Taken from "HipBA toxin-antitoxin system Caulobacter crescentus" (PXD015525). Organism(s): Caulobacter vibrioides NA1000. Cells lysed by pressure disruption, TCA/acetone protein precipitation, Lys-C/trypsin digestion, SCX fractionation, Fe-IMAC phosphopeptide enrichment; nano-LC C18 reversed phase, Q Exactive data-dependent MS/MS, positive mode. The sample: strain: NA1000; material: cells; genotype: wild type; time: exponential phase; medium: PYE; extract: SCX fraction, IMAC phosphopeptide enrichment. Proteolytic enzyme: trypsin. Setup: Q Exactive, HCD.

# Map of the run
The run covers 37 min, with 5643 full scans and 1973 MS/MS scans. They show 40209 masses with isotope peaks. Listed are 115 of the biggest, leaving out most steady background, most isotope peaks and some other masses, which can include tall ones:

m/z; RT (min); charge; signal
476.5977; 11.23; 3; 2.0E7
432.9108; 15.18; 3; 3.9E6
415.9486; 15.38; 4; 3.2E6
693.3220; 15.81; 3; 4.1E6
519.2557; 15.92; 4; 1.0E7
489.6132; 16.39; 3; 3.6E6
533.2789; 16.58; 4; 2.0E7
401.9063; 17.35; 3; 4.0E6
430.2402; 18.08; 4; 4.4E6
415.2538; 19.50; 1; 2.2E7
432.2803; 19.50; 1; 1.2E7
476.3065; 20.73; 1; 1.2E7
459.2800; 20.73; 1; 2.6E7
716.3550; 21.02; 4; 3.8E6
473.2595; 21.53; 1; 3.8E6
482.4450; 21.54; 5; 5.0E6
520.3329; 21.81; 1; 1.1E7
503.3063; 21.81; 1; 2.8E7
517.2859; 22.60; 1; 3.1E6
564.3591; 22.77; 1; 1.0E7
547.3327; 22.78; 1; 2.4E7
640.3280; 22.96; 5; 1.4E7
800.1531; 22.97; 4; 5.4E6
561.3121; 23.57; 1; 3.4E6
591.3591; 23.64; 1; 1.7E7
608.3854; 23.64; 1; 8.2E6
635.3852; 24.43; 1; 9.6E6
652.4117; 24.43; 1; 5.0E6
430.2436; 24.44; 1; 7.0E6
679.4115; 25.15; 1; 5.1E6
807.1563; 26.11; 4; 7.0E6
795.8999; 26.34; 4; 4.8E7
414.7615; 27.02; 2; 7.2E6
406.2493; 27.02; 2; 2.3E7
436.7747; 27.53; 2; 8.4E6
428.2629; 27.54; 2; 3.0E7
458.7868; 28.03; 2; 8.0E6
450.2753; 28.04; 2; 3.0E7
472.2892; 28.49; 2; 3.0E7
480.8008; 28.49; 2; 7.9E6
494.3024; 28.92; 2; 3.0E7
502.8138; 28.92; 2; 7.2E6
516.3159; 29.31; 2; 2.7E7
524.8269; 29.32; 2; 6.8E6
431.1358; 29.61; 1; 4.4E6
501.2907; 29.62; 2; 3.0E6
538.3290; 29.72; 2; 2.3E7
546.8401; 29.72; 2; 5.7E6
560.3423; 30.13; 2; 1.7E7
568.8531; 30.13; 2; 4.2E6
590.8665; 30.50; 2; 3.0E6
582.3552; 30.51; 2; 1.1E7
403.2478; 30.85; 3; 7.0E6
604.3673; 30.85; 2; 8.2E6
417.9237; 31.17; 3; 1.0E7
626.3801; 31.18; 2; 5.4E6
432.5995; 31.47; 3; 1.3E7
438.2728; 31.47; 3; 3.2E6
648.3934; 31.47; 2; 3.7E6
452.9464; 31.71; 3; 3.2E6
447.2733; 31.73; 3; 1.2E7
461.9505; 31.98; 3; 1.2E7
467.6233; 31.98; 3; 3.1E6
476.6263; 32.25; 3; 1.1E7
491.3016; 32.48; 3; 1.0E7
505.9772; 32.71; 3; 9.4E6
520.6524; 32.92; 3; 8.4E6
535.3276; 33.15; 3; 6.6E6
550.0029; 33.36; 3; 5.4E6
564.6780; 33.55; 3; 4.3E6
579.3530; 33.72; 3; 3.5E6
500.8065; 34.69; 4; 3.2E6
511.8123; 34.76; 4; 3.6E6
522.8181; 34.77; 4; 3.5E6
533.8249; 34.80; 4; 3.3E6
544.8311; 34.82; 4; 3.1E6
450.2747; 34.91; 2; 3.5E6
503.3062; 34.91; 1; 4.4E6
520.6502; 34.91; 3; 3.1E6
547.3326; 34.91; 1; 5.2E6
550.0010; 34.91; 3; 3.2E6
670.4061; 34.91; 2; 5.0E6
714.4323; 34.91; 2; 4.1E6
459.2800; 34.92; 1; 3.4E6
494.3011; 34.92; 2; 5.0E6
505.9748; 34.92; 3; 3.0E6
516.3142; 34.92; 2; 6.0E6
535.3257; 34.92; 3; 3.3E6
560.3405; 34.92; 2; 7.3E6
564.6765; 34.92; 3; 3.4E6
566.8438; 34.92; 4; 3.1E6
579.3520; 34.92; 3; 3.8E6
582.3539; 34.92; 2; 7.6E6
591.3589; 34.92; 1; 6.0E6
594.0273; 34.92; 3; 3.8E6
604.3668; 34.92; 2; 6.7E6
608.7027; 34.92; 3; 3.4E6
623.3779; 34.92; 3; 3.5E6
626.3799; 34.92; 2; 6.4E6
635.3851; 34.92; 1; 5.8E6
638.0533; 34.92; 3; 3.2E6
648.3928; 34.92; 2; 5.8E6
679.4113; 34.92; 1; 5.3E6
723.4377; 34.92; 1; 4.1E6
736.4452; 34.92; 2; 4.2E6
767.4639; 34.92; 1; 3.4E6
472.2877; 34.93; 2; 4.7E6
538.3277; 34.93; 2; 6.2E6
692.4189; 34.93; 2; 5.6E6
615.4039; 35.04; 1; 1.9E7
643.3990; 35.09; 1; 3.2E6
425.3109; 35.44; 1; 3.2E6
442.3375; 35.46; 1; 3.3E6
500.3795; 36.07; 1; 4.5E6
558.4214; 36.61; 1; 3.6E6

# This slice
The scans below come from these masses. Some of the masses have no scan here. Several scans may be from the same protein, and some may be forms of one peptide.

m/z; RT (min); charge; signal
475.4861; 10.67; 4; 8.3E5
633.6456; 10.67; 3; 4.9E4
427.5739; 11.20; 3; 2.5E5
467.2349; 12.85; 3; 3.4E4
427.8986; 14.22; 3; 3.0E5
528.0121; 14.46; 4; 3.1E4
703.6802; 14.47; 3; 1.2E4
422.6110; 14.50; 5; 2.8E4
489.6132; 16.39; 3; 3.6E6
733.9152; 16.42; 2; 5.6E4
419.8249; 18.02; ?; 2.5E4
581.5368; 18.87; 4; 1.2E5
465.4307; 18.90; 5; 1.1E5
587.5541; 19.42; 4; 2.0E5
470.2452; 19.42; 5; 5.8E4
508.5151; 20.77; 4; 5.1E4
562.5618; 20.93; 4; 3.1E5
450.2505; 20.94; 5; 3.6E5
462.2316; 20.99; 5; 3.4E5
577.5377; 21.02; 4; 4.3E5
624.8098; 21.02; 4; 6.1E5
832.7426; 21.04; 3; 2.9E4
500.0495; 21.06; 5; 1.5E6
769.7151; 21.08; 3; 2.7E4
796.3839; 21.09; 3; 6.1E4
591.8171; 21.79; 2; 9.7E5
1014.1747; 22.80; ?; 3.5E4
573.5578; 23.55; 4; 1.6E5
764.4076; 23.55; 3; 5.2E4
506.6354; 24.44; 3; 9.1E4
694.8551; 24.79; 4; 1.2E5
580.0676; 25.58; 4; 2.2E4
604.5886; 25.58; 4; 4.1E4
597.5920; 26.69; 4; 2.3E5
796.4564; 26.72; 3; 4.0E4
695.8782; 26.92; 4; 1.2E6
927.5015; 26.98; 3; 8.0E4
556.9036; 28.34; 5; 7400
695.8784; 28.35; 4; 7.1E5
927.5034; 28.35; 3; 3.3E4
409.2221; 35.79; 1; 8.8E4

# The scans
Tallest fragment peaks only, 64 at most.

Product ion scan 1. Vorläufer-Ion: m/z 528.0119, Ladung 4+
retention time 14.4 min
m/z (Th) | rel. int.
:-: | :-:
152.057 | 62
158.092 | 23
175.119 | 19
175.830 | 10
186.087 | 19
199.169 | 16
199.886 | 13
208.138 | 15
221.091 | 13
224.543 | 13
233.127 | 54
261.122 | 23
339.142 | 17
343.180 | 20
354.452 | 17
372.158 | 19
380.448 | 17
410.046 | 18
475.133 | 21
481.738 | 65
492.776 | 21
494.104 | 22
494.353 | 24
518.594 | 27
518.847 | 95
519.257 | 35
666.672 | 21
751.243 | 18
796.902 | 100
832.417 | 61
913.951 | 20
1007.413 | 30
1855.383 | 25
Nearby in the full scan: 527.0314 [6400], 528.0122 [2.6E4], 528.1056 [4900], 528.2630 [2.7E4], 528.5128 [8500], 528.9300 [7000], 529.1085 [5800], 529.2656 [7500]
Fragment matches:
796.902,y14^2
481.738,y17^4
832.417,y15^2
158.092,a2
492.776,y8^2
913.951,y16^2
186.087,b2
175.119,y1
Proposed sequence: NAPYAGGYTTEHYGRPAKR
Confidence: 90%
From: N-formylglutamate deformylase (CCNA_00780, A0A0H3C4L3)

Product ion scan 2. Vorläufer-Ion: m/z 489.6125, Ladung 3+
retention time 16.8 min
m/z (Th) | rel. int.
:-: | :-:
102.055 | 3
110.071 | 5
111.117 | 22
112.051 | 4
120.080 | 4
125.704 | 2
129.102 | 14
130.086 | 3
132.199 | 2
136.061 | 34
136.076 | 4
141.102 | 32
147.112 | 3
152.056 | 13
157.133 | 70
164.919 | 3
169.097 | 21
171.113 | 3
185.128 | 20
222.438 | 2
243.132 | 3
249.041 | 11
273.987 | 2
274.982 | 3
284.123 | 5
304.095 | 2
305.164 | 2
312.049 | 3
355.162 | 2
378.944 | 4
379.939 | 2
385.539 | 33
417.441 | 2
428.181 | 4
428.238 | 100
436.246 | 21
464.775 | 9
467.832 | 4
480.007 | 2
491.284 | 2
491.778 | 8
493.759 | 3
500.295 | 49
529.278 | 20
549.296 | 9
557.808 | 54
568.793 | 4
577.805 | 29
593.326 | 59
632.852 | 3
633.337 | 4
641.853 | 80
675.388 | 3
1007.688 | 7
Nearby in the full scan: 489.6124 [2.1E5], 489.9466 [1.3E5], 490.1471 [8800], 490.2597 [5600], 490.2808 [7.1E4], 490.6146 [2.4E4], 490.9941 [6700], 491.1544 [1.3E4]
Fragment matches:
428.238,y12^3
641.853,y12^2
157.133,a2
593.326,y11^2
557.808,y10^2
500.295,y9^2
141.102,PA-28 internal
169.097,PA internal
436.246,b9-18^2
185.128,b2
129.102,y1-18
464.775,y8^2
549.296,y10-17^2
491.778,y9-17^2
284.123,PAD internal
120.080,F immonium
633.337,y12-17^2
675.388,y6
632.852,y12-18^2
130.086,y1-17
147.112,y1
355.162,PADA internal
Proposed sequence: ALPADAPRPGAFRK
Confidence: 99%
From: Large ribosomal subunit protein uL3 (rplC, Q9A8V3)

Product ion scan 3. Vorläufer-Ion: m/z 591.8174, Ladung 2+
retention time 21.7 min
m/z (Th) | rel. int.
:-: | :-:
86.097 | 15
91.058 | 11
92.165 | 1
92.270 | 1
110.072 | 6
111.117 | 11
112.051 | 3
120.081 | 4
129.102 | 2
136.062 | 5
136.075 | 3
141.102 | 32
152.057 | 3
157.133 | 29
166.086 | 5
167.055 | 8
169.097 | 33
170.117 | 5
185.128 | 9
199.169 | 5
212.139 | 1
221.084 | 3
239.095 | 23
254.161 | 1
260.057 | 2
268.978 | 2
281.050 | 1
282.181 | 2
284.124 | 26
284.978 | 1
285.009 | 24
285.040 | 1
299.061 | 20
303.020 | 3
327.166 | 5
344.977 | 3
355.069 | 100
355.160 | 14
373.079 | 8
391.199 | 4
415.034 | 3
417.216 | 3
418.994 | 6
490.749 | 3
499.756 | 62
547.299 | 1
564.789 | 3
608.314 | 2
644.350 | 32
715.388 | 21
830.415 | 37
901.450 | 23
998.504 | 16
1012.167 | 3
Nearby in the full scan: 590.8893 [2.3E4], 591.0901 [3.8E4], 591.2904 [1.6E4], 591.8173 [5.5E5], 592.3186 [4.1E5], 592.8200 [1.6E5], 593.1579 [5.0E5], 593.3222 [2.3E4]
Relative to scan 2, this peptide measures about 284.20 Da lighter. Recurring here: that scan's b2. Shifted by that mass, divided by the ion's charge: that scan's y6 to 391.199 (y4 here), y12^2 to 499.756 (y10^2 here).
Fragment matches:
499.756,y10^2
830.415,y8
169.097,PA internal
644.350,y6
141.102,PA-28 internal
157.133,a2
284.124,PAD internal
901.450,y9
715.388,y7
998.504,y10
86.097,L/I immonium
355.160,PADA internal
185.128,b2
166.086,y1
391.199,y4
120.081,F immonium
490.749,y10-18^2
282.181,b3
608.314,PADAPR internal
254.161,PR internal
547.299,y5
Proposed sequence: ALPADAPRPGAF
Confidence: 99%
From: Large ribosomal subunit protein uL3 (rplC, Q9A8V3)

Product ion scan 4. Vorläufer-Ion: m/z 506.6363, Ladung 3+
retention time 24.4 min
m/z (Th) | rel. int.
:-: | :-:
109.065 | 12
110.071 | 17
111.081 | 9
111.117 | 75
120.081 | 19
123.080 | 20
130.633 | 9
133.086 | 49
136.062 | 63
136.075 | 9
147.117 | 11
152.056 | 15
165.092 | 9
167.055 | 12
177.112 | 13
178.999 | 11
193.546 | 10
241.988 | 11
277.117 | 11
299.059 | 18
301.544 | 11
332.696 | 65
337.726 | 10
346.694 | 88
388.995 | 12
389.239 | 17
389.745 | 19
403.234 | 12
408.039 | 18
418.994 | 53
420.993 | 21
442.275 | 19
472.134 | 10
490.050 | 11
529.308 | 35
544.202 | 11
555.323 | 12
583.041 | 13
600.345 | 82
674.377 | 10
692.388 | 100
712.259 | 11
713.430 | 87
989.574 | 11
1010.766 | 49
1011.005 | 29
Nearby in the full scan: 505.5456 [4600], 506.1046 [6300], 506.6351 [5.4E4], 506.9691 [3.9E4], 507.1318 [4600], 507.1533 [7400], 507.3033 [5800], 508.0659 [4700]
Fragment matches:
692.388,b6
346.694,b6^2
713.430,y7
600.345,y6
529.308,y5
442.275,y4
110.071,H immonium
555.323,b5
403.234,b7^2
989.574,b9
674.377,b6-18
Proposed sequence: GLRLDHILASPGLR
Confidence: 90%
From: Exodeoxyribonuclease III (CCNA_03821, A0A0H3CG43)

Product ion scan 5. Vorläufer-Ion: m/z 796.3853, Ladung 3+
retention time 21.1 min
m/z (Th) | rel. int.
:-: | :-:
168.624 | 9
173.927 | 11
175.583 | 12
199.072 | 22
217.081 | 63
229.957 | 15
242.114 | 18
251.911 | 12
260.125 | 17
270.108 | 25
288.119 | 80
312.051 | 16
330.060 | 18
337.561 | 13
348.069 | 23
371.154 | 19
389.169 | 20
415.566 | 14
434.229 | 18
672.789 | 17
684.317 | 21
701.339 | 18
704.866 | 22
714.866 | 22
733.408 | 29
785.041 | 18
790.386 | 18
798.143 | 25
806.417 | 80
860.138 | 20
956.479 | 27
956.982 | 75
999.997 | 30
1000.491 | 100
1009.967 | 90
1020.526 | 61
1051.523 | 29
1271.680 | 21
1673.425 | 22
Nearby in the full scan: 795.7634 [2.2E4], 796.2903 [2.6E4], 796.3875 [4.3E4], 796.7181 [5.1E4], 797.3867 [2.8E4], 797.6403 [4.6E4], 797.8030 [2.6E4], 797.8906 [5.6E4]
Fragment matches: no assignments
Proposed sequence: none found

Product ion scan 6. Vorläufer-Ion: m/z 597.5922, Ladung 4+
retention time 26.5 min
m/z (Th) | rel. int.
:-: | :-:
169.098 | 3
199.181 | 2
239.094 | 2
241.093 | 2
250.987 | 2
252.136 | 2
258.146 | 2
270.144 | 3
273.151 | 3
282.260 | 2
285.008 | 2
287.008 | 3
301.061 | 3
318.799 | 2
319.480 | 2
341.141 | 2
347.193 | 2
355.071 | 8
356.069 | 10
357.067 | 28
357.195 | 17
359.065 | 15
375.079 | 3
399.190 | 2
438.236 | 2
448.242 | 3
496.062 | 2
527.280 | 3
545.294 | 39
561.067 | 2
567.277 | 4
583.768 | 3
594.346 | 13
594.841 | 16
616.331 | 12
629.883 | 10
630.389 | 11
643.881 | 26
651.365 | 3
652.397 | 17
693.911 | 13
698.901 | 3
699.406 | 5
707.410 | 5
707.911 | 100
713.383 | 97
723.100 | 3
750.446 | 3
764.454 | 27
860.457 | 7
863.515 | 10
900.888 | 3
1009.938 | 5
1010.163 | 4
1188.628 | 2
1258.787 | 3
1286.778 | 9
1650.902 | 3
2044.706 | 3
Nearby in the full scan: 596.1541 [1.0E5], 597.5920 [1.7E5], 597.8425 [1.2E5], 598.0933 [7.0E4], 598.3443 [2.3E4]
Fragment matches:
707.911,b13^2
713.383,y7
545.294,y5
764.454,b14^2
643.881,b12^2
357.195,y7^2
594.346,b11^2
616.331,y6
863.515,b7
860.457,y8
707.410,b6
699.406,b13-17^2
567.277,PAPTAE internal
273.151,y5^2
698.901,b13-18^2
527.280,y5-18
448.242,y4
169.098,PA internal
270.144,APT internal
399.190,PTAE internal
199.181,a2
438.236,PAPTA internal
252.136,APT-18 internal
258.146,y2-18
347.193,y3
Proposed sequence: LLTEHLRPLGGVQIFPAPTAEK
Confidence: 99%
From: Two-component receiver protein CleD (cleD, A0A0H3CCM2)

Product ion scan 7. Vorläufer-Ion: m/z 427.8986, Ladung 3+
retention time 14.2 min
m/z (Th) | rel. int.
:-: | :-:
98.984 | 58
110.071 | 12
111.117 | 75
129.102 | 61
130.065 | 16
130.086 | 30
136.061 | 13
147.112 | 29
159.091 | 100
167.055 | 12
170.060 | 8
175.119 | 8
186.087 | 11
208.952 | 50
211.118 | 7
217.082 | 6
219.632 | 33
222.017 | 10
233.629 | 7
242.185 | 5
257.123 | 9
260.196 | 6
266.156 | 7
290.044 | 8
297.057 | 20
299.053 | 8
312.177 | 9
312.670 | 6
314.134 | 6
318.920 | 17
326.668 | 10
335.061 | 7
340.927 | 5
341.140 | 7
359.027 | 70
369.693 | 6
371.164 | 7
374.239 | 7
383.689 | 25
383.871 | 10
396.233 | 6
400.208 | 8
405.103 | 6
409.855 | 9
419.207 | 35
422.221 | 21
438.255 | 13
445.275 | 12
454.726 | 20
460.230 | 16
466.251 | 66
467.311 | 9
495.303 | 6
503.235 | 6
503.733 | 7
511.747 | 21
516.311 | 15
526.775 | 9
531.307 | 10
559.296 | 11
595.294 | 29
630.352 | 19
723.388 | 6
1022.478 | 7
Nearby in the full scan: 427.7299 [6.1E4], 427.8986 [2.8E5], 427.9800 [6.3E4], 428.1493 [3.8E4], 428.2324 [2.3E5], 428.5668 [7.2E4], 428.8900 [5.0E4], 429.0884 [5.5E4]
Fragment matches:
159.091,W immonium
466.251,b4
129.102,y1-18
419.207,b7^2
130.086,y1-17
147.112,y1
383.689,b6^2
511.747,b9^2
422.221,precursor-17^3
454.726,b8^2
630.352,y6
516.311,y5
438.255,a4
110.071,H immonium
445.275,y4
186.087,NA internal
326.668,b5^2
257.123,NAA internal
400.208,y7-17^2
503.733,b9-17^2+i
371.164,NAAN internal
374.239,y3
233.629,b4^2
1022.478,b9
211.118,b2-17
260.196,y2
503.235,b9-17^2
242.185,y2-18
Proposed sequence: ARTHWNAANIK
Confidence: 99%
From: Conserved hypothetical cytosolic protein (CCNA_03401, A0A0H3CET9)

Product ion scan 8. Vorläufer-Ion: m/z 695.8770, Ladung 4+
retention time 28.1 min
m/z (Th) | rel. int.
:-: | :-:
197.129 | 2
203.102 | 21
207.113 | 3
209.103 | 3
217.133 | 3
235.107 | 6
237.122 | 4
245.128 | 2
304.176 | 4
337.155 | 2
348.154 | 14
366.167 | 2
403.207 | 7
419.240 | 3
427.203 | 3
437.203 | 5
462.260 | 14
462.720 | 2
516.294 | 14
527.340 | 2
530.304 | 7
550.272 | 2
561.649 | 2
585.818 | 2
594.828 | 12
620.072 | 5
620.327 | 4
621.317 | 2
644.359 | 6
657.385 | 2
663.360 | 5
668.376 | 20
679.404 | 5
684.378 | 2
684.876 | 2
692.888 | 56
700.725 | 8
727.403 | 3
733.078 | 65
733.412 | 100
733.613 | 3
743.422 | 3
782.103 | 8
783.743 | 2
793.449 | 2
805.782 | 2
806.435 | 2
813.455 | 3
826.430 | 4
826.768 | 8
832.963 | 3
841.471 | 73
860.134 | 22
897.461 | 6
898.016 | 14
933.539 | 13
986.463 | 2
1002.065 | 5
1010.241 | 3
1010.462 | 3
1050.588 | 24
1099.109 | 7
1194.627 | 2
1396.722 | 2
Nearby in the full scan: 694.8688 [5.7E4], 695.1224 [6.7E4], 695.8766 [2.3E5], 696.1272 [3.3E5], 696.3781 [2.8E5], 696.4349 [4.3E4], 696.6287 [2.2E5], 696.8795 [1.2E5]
Fragment matches:
733.412,y14-18^2
841.471,y16^2
733.078,y21^3
692.888,y13^2
1050.588,y20^2
860.134,y24^3
203.102,b2
668.376,y19^3
348.154,b3-18
462.260,y13^3
516.294,PPHAI internal
898.016,y17^2
933.539,y18^2
594.828,y11^2
700.725,y20^3
782.103,y22^3
530.304,y10^2
403.207,PPHA internal
1099.109,y21^2
644.359,y12^2
235.107,YA internal
1002.065,y19^2
437.203,b4
217.133,FP-28 internal
419.240,PHAI internal
832.963,y16-17^2
209.103,HA internal
207.113,YA-28 internal
527.340,y4
366.167,b3
1396.722,b13
245.128,FP internal
805.782,y23^3
585.818,y11-18^2
684.876,y13-17^2+i
657.385,y5-17
197.129,VP internal
986.463,b9
684.378,y13-17^2
Proposed sequence: TTYAFPPHAIPTVPVEGSGALFPVRR
Confidence: 99%
From: Fumarylpyruvate hydrolase (CCNA_03682, A0A0H3CE09)

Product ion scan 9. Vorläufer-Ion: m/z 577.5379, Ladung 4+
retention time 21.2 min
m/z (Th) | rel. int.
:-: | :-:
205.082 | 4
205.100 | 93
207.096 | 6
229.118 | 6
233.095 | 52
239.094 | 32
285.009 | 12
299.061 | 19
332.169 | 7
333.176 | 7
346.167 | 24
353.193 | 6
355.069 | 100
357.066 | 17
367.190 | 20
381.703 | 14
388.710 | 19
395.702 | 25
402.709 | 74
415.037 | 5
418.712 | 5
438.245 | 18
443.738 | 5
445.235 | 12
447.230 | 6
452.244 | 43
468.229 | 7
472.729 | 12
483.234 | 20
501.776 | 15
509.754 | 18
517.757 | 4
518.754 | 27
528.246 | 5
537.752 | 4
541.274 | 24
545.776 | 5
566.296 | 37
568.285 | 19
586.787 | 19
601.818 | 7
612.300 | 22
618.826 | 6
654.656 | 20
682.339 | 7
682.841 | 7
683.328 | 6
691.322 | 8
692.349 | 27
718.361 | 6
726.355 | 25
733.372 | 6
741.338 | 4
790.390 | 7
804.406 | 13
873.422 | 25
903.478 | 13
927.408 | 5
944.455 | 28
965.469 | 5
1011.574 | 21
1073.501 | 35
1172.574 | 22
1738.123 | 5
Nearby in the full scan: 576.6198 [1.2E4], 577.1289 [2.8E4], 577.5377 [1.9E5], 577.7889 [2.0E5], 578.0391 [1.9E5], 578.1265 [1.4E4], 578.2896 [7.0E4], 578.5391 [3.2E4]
Fragment matches:
205.100,a2
233.095,b2
1073.501,y10
944.455,y9
518.754,b10^2
692.349,y20^3
726.355,y7
873.422,y8
346.167,b10^3
541.274,y5
1172.574,y11
612.300,y6
483.234,b9^2
654.656,y19^3
568.285,b11^2
586.787,y11^2
509.754,b10-18^2
472.729,y9^2
333.176,y3
682.841,b13^2+i
682.339,b13^2
229.118,VE internal
528.246,y10-18^2
965.469,b9
Proposed sequence: TMLGGPRDHAVVEAFNAHAADK
Confidence: 99%
From: S-adenosylmethionine-dependent methyltransferase (CCNA_00065, A0A0H3C5V4)

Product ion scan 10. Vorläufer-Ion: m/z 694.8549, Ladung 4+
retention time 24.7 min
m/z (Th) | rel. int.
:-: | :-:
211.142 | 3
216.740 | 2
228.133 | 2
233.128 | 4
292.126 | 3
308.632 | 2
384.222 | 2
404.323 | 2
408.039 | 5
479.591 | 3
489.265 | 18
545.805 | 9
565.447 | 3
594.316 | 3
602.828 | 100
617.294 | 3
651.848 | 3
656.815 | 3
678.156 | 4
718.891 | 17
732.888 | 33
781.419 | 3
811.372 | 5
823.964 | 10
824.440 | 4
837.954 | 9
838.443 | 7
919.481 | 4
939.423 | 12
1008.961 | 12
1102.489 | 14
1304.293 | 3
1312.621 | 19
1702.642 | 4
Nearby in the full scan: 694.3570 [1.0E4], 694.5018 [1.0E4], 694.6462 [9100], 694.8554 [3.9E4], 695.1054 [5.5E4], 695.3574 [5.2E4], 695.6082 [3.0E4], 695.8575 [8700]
Fragment matches:
602.828,b11^2
732.888,b13^2
1312.621,y10
489.265,b9^2
1102.489,y8
939.423,y7
545.805,b10^2
837.954,b15^2
811.372,y6
919.481,b16^2
211.142,PI internal
781.419,b14^2
656.815,y10^2
594.316,b11-17^2
617.294,PIYQD internal
292.126,YQ internal
228.133,LN internal
Proposed sequence: RVARPGPQDLNPYPIYQDPYNFR
Confidence: 90%
From: TonB-dependent receptor (CCNA_00858, A0A0H3C6P3)

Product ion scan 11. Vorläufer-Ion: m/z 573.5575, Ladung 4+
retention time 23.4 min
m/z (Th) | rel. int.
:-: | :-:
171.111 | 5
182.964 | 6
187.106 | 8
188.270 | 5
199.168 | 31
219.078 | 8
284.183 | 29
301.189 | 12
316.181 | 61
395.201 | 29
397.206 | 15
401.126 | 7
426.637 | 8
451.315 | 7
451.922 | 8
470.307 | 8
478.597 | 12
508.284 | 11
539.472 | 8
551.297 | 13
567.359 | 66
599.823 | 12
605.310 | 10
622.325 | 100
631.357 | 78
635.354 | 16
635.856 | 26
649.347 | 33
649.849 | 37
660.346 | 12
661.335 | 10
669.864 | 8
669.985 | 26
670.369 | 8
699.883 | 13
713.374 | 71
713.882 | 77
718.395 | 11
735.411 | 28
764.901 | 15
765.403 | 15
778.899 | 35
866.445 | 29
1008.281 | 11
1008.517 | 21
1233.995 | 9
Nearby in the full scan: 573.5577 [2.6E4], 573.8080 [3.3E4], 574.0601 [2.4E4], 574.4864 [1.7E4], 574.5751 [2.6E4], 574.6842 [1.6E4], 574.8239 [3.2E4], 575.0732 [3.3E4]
Fragment matches:
622.325,y5
713.882,b12^2+i
713.374,b12^2
649.849,b11^2+i
778.899,b13^2
649.347,b11^2
395.201,y3
866.445,y7
735.411,y6
635.354,b6-18
551.297,b9^2
660.346,y11^2
599.823,b10^2
718.395,y6-17
508.284,y4
605.310,y5-17
Proposed sequence: RITPQGYREPVQMINLGYR
Confidence: 99%
From: TonB-dependent receptor (CCNA_00858, A0A0H3C6P3)

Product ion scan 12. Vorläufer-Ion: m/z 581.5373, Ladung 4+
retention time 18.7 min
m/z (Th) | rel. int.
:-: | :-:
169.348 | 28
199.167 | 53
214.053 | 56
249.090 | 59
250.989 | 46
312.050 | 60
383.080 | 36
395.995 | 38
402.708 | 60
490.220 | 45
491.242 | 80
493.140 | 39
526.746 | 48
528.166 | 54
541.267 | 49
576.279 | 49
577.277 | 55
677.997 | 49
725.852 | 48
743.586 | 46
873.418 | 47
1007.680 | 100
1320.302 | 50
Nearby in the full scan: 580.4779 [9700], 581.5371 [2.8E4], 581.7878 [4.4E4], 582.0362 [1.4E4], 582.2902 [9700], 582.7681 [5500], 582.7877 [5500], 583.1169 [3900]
Against scan 9, this peptide measures about 16.00 Da heavier. Recurring here: that scan's y5 and y8. Moved by the same mass, divided by the ion's charge: that scan's b2 to 249.090, b10^2 to 526.746, b11^2 to 576.279.
Fragment matches:
491.242,y19^4
249.090,b2
577.277,precursor-17^4
576.279,b11^2
541.267,y5
725.852,b14^2
526.746,b10^2
873.418,y8
Proposed sequence: TM(ox)LGGPRDHAVVEAFNAHAADK
Confidence: 90%
From: S-adenosylmethionine-dependent methyltransferase (CCNA_00065, A0A0H3C5V4)

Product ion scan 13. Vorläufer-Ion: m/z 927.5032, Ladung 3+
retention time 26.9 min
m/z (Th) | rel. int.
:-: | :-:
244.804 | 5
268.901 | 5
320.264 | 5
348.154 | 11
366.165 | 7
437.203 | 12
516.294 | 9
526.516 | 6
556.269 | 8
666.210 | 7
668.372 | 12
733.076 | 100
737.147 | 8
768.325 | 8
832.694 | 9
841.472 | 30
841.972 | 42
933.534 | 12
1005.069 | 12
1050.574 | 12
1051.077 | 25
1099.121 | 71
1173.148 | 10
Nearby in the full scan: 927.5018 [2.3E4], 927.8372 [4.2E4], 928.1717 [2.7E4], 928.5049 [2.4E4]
The same neutral mass as scan 8, at another charge. The peaks in common include scan 8's b3, b4, y16^2, y18^2 and y21^2.
Fragment matches:
1099.121,y21^2
841.972,y16^2+i
841.472,y16^2
437.203,b4
933.534,y18^2
348.154,b3-18
516.294,PPHAI internal
366.165,b3
Proposed sequence: TTYAFPPHAIPTVPVEGSGALFPVRR
Confidence: 60%
From: Fumarylpyruvate hydrolase (CCNA_03682, A0A0H3CE09), if the peptide is right

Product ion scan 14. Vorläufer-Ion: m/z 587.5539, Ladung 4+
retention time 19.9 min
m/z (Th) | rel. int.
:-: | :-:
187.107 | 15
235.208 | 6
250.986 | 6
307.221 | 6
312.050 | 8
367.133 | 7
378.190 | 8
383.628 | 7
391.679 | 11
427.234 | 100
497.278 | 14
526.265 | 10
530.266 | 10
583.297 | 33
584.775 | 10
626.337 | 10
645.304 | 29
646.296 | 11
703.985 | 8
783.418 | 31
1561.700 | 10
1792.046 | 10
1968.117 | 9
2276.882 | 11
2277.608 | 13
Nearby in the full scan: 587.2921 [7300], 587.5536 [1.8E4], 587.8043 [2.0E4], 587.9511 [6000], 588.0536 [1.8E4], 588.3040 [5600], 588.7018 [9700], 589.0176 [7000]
Fragment matches:
427.234,y8^2
583.297,precursor-17^4
783.418,y16^2
645.304,b5
497.278,y5
391.679,b6^2
530.266,b4
626.337,y6
367.133,DHGG internal
Proposed sequence: RIMEDHGGSLALVDAREPPGAR
Confidence: 90%
From: histidine kinase (ntrY, A0A0H3C8W0)

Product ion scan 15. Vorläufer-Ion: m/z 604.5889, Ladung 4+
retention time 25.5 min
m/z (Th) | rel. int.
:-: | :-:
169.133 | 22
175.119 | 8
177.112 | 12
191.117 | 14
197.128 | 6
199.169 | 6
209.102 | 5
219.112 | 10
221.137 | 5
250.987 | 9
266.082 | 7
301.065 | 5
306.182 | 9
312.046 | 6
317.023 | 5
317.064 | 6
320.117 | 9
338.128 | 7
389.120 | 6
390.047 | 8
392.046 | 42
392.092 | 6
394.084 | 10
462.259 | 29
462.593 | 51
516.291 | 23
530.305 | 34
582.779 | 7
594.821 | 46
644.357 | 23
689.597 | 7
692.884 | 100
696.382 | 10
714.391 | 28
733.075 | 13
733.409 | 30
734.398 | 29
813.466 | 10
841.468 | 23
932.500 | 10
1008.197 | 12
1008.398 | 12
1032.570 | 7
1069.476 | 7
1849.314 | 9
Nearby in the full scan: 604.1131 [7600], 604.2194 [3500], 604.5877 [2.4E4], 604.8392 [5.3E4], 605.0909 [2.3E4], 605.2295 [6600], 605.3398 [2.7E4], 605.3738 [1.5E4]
Compared with scan 8, the neutral mass is about 365.15 Da lighter. Recurring here: scan 8's y10^2, y11^2, y12^2, y13^2, y13^3, y16^2 and y21^3.
Fragment matches:
692.884,y13^2
594.821,y11^2
530.305,y10^2
733.409,y14-18^2
462.259,y13^3
734.398,b7
644.357,y12^2
841.468,y16^2
516.291,b10^2
169.133,VP-28 internal
191.117,a2
733.075,y21^3
932.500,b9
219.112,b2
175.119,y1
197.128,VP internal
209.102,HA internal
Proposed sequence: AFPPHAIPTVPVEGSGALFPVRR
Confidence: 90%
From: Fumarylpyruvate hydrolase (CCNA_03682, A0A0H3CE09)

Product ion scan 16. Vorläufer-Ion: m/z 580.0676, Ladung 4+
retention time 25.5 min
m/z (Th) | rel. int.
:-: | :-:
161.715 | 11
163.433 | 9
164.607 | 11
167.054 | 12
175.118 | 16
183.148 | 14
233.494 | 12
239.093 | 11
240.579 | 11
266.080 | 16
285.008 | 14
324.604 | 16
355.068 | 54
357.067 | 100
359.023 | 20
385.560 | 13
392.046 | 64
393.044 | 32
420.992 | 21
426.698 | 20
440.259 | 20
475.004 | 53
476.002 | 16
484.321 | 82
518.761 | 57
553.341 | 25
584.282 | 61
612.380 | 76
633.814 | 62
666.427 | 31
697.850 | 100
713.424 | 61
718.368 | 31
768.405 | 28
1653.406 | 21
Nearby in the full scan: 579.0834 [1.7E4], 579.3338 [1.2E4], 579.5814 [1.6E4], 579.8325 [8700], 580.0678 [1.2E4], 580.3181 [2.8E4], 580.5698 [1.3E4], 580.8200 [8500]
Fragment matches:
697.850,b14^2
484.321,y4
612.380,y6
633.814,b12^2
584.282,b11^2
713.424,y7
518.761,b10^2
426.698,b8^2
175.118,y1
Proposed sequence: SRIDGGEHLAMVAGPLTGAPLVR
Confidence: 90%
From: Multifunctional fusion protein (ribA, A0A0H3C6U2)

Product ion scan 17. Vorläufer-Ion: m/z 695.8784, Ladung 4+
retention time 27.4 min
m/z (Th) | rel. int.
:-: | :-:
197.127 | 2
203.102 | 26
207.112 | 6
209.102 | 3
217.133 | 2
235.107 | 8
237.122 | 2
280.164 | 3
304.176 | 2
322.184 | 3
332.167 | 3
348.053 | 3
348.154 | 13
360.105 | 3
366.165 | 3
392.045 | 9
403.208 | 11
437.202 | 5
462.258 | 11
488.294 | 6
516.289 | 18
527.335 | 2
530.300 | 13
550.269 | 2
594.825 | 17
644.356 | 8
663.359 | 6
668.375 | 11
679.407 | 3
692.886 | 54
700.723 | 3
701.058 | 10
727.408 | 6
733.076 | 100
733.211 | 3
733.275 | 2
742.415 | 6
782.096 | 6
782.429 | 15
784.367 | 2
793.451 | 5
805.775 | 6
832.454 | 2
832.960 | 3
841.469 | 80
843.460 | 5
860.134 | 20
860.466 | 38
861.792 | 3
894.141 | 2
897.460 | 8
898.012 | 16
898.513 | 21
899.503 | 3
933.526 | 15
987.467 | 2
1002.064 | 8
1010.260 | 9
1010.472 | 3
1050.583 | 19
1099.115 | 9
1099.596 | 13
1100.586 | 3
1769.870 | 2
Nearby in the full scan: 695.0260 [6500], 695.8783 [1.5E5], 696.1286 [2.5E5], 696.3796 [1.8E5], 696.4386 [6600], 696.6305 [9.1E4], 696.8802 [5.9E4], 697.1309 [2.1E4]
Same precursor as scan 8. Shared peaks include that scan's y19^3, y20^2, y20^3, y21^2, y21^3, y22^3, y23^3 and y24^3.
Fragment matches:
733.076,y21^3
841.469,y16^2
692.886,y13^2
860.466,y24^3+i
203.102,b2
898.513,y8-17
860.134,y24^3
1050.583,y20^2
516.289,PPHAI internal
594.825,y11^2
898.012,y17^2
782.429,y22^3+i
933.526,y18^2
530.300,y10^2
348.154,b3-18
403.208,PPHA internal
668.375,y19^3
462.258,y13^3
1099.115,y21^2
235.107,YA internal
1002.064,y19^2
644.356,y12^2
207.112,YA-28 internal
782.096,y22^3
742.415,y14^2
805.775,y23^3
437.202,b4
832.960,y16-17^2
322.184,HAI internal
209.102,HA internal
366.165,b3
700.723,y20^3
527.335,y4
832.454,y16-18^2
197.127,VP internal
Proposed sequence: TTYAFPPHAIPTVPVEGSGALFPVRR
Confidence: 99%
From: Fumarylpyruvate hydrolase (CCNA_03682, A0A0H3CE09)

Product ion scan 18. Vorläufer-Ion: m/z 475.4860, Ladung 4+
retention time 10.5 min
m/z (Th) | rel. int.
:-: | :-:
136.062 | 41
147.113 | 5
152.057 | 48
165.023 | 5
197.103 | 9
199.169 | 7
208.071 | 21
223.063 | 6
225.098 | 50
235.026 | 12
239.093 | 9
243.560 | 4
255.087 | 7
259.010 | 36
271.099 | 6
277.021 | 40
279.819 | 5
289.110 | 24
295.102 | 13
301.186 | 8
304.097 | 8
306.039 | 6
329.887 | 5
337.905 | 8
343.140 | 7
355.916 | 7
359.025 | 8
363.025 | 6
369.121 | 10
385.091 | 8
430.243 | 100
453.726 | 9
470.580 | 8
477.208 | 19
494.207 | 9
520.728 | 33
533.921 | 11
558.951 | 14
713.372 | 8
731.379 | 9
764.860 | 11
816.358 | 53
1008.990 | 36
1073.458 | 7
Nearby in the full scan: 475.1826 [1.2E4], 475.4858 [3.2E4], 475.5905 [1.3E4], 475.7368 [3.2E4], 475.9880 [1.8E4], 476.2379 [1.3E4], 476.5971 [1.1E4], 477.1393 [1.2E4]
Fragment matches:
430.243,y8^2
225.098,b2
520.728,b10^2
558.951,y16^3
453.726,y17^4
197.103,a2
301.186,y3
147.113,y1
Proposed sequence: SHGSTGNRQDPGRTFPGK
Confidence: 60%
From: Large ribosomal subunit protein uL3 (rplC, Q9A8V3), if the peptide is right

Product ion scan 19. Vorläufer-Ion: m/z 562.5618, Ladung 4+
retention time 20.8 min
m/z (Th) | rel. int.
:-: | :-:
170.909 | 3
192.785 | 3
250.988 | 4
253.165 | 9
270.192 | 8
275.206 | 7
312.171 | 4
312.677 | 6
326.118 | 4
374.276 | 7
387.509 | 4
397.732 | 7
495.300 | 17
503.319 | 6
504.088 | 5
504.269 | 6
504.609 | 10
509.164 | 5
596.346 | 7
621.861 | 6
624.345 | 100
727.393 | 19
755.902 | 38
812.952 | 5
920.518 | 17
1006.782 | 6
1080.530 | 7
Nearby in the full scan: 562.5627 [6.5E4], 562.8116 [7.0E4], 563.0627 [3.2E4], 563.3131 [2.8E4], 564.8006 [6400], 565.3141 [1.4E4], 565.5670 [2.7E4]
Fragment matches:
624.345,b6
755.902,y14^2
727.393,y13^2
495.300,b5
920.518,y8
253.165,b2-17
270.192,b2
275.206,y2
397.732,b8^2
374.276,y3
312.677,b6^2
504.269,y14^3
503.319,y4
Proposed sequence: LRPGAEIGPDAHIGNFVEVKK
Confidence: 90%
From: Bifunctional protein GlmU (glmU, B8GYT1)

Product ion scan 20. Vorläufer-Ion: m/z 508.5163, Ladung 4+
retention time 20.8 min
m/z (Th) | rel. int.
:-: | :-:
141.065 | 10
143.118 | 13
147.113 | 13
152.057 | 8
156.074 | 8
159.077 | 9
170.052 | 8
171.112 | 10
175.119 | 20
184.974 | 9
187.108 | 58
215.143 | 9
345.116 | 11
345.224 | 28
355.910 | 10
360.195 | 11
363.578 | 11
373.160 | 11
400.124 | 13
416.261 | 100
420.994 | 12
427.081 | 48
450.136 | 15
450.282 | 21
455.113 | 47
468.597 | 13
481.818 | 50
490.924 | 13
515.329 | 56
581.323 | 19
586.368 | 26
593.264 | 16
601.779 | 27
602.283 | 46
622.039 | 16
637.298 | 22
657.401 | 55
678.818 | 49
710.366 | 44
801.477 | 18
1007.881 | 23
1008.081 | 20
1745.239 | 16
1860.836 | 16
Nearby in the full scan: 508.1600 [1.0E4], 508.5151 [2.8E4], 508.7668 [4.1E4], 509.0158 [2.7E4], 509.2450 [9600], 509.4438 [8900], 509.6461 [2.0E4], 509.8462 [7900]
Fragment matches:
416.261,y4
515.329,y5
657.401,y7
678.818,b13-18^2
345.224,y3
601.779,b11^2
586.368,y6
637.298,b12^2
175.119,y1
593.264,b11-17^2
Proposed sequence: MPMAGHHNVLNATAAVAVAR
Confidence: 90%
From: UDP-N-acetylmuramate--L-alanine ligase (murC, B8H086)

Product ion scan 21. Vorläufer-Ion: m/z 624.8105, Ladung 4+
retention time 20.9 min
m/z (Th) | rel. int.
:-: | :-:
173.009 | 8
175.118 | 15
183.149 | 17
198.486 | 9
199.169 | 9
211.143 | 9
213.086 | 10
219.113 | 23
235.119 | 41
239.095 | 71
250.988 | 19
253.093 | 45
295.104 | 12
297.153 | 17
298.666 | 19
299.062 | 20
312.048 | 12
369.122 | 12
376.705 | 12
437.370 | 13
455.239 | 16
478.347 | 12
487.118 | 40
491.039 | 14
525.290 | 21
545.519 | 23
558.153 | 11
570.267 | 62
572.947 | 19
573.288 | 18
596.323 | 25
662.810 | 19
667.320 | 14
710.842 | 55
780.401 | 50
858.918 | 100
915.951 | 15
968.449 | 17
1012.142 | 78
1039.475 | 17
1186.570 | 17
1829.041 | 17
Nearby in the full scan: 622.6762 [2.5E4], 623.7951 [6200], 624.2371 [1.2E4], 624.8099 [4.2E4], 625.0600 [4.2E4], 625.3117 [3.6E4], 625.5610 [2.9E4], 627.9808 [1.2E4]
Fragment matches:
858.918,y16^2
570.267,b5
710.842,y13^2
780.401,b7
253.093,HD internal
235.119,PH internal
596.323,y5
545.519,y20^4
219.113,b2
525.290,y4
298.666,y5^2
572.947,y16^3
968.449,y9
1186.570,y11
183.149,PL-28 internal
297.153,PAQ internal
1039.475,y10
455.239,b4
175.118,y1
667.320,b6
213.086,DP internal
211.143,PL internal
Proposed sequence: FAVHDPLPAQPHFADEGAANHVR
Confidence: 99%
From: N-succinylarginine dihydrolase 2 (astB2, Q9A7W1)

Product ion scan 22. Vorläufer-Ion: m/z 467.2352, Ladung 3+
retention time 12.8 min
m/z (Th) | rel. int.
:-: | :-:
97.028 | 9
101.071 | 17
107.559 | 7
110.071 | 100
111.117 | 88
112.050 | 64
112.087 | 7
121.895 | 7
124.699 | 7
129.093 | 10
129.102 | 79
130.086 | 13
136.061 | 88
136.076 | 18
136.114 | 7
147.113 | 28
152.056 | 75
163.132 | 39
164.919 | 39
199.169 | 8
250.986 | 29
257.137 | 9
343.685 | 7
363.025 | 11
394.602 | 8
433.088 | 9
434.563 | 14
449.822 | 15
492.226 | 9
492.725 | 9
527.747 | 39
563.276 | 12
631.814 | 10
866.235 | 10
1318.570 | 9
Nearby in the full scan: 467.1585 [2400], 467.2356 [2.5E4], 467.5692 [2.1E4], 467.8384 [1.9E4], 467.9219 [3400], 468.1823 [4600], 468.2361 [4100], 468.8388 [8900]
Fragment matches:
110.071,H immonium
129.102,y1-18
527.747,b9^2
147.113,y1
101.071,Q immonium
130.086,y1-17
563.276,b10^2
631.814,y11^2
492.725,b8^2+i
257.137,a2
492.226,b8^2
112.087,R-17 immonium
Proposed sequence: HFNRPMAEAAQK
Confidence: 90%
From: Aminobenzoyl-glutamate utilization protein B (CCNA_01625, A0A0H3C7W5)

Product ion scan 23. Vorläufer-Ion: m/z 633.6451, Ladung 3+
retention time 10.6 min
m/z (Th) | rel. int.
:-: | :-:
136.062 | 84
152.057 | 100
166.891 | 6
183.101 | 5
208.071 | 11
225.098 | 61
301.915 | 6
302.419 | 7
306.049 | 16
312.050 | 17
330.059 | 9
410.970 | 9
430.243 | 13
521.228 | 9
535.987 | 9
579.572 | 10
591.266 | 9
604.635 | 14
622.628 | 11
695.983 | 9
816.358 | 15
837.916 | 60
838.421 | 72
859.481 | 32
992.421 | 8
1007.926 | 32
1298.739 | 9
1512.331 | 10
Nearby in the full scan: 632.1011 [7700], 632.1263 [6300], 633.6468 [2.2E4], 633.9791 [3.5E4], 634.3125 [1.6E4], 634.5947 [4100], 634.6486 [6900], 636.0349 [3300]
Fragment matches:
838.421,y16^2+i
225.098,b2
837.916,y16^2
859.481,y8
604.635,y17^3
430.243,y8^2
Proposed sequence: SHGSTGNRQDPGRTFPGK
Confidence: 60%
From: Large ribosomal subunit protein uL3 (rplC, Q9A8V3), if the peptide is right

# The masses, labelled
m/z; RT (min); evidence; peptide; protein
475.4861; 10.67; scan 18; SHGSTGNRQDPGRTFPGK (uncertain); rplC, if the peptide is right
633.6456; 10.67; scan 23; SHGSTGNRQDPGRTFPGK (uncertain); rplC, if the peptide is right
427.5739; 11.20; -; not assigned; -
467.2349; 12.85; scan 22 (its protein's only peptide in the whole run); HFNRPMAEAAQK; Aminobenzoyl-glutamate utilization protein B (A0A0H3C7W5) (rests on one peptide)
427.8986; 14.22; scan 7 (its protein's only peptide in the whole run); ARTHWNAANIK; Conserved hypothetical cytosolic protein (A0A0H3CET9) (rests on one peptide)
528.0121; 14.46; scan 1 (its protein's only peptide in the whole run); NAPYAGGYTTEHYGRPAKR; N-formylglutamate deformylase (A0A0H3C4L3) (rests on one peptide)
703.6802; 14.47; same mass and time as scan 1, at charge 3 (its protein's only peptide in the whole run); NAPYAGGYTTEHYGRPAKR; N-formylglutamate deformylase (A0A0H3C4L3) (rests on one peptide)
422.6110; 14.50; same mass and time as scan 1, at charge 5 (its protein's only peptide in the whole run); NAPYAGGYTTEHYGRPAKR; N-formylglutamate deformylase (A0A0H3C4L3) (rests on one peptide)
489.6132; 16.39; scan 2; ALPADAPRPGAFRK; rplC
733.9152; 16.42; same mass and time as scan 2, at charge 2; ALPADAPRPGAFRK; rplC
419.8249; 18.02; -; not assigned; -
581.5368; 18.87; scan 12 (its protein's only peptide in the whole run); TM(ox)LGGPRDHAVVEAFNAHAADK; S-adenosylmethionine-dependent methyltransferase (A0A0H3C5V4) (rests on one peptide)
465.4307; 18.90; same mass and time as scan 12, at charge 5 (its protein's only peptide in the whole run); TM(ox)LGGPRDHAVVEAFNAHAADK; S-adenosylmethionine-dependent methyltransferase (A0A0H3C5V4) (rests on one peptide)
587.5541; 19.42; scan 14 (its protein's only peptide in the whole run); RIMEDHGGSLALVDAREPPGAR; ntrY (rests on one peptide)
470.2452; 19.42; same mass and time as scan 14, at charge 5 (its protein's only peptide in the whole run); RIMEDHGGSLALVDAREPPGAR; ntrY (rests on one peptide)
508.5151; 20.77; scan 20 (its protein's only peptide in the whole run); MPMAGHHNVLNATAAVAVAR; murC (rests on one peptide)
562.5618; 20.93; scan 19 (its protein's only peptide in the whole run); LRPGAEIGPDAHIGNFVEVKK; glmU (rests on one peptide)
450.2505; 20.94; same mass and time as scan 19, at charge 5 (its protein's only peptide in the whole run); LRPGAEIGPDAHIGNFVEVKK; glmU (rests on one peptide)
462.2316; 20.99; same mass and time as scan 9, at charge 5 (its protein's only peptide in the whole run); TMLGGPRDHAVVEAFNAHAADK; S-adenosylmethionine-dependent methyltransferase (A0A0H3C5V4) (rests on one peptide)
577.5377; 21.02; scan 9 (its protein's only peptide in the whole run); TMLGGPRDHAVVEAFNAHAADK; S-adenosylmethionine-dependent methyltransferase (A0A0H3C5V4) (rests on one peptide)
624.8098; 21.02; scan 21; FAVHDPLPAQPHFADEGAANHVR; astB2
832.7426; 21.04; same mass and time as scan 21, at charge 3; FAVHDPLPAQPHFADEGAANHVR; astB2
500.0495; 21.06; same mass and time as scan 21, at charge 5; FAVHDPLPAQPHFADEGAANHVR; astB2
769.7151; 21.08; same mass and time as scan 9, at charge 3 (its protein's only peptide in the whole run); TMLGGPRDHAVVEAFNAHAADK; S-adenosylmethionine-dependent methyltransferase (A0A0H3C5V4) (rests on one peptide)
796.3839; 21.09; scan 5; not assigned; -
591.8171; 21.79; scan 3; ALPADAPRPGAF; rplC
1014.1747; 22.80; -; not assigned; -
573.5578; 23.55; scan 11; RITPQGYREPVQMINLGYR; TonB-dependent receptor (A0A0H3C6P3)
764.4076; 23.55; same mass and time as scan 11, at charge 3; RITPQGYREPVQMINLGYR; TonB-dependent receptor (A0A0H3C6P3)
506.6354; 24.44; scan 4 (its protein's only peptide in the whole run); GLRLDHILASPGLR; Exodeoxyribonuclease III (A0A0H3CG43) (rests on one peptide)
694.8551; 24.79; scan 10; RVARPGPQDLNPYPIYQDPYNFR; TonB-dependent receptor (A0A0H3C6P3)
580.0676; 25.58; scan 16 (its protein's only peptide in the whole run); SRIDGGEHLAMVAGPLTGAPLVR; ribA (rests on one peptide)
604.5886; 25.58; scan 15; AFPPHAIPTVPVEGSGALFPVRR; Fumarylpyruvate hydrolase (A0A0H3CE09)
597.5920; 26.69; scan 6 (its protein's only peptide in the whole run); LLTEHLRPLGGVQIFPAPTAEK; cleD (rests on one peptide)
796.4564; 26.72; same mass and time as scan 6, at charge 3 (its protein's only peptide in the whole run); LLTEHLRPLGGVQIFPAPTAEK; cleD (rests on one peptide)
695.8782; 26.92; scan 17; TTYAFPPHAIPTVPVEGSGALFPVRR; Fumarylpyruvate hydrolase (A0A0H3CE09)
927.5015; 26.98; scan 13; TTYAFPPHAIPTVPVEGSGALFPVRR (uncertain); Fumarylpyruvate hydrolase (A0A0H3CE09), if the peptide is right
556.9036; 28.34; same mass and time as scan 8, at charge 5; TTYAFPPHAIPTVPVEGSGALFPVRR; Fumarylpyruvate hydrolase (A0A0H3CE09)
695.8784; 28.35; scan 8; TTYAFPPHAIPTVPVEGSGALFPVRR; Fumarylpyruvate hydrolase (A0A0H3CE09)
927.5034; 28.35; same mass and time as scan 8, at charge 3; TTYAFPPHAIPTVPVEGSGALFPVRR; Fumarylpyruvate hydrolase (A0A0H3CE09)
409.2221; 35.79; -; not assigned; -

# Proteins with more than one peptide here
- Scans 2 and 3: 2 peptides of Large ribosomal subunit protein uL3 (rplC, Q9A8V3). These scans cover residues 216-229 of its 255 residues. Scans 18 and 23 may belong here too.
- Scans 8, 15 and 17: 2 peptides of Fumarylpyruvate hydrolase (CCNA_03682, A0A0H3CE09). These scans cover residues 2-27 of its 226 residues. Scan 13 may belong here too.
- Scans 10 and 11: 2 peptides of TonB-dependent receptor (CCNA_00858, A0A0H3C6P3). These scans cover residues 493-515 and 649-667 of its 737 residues.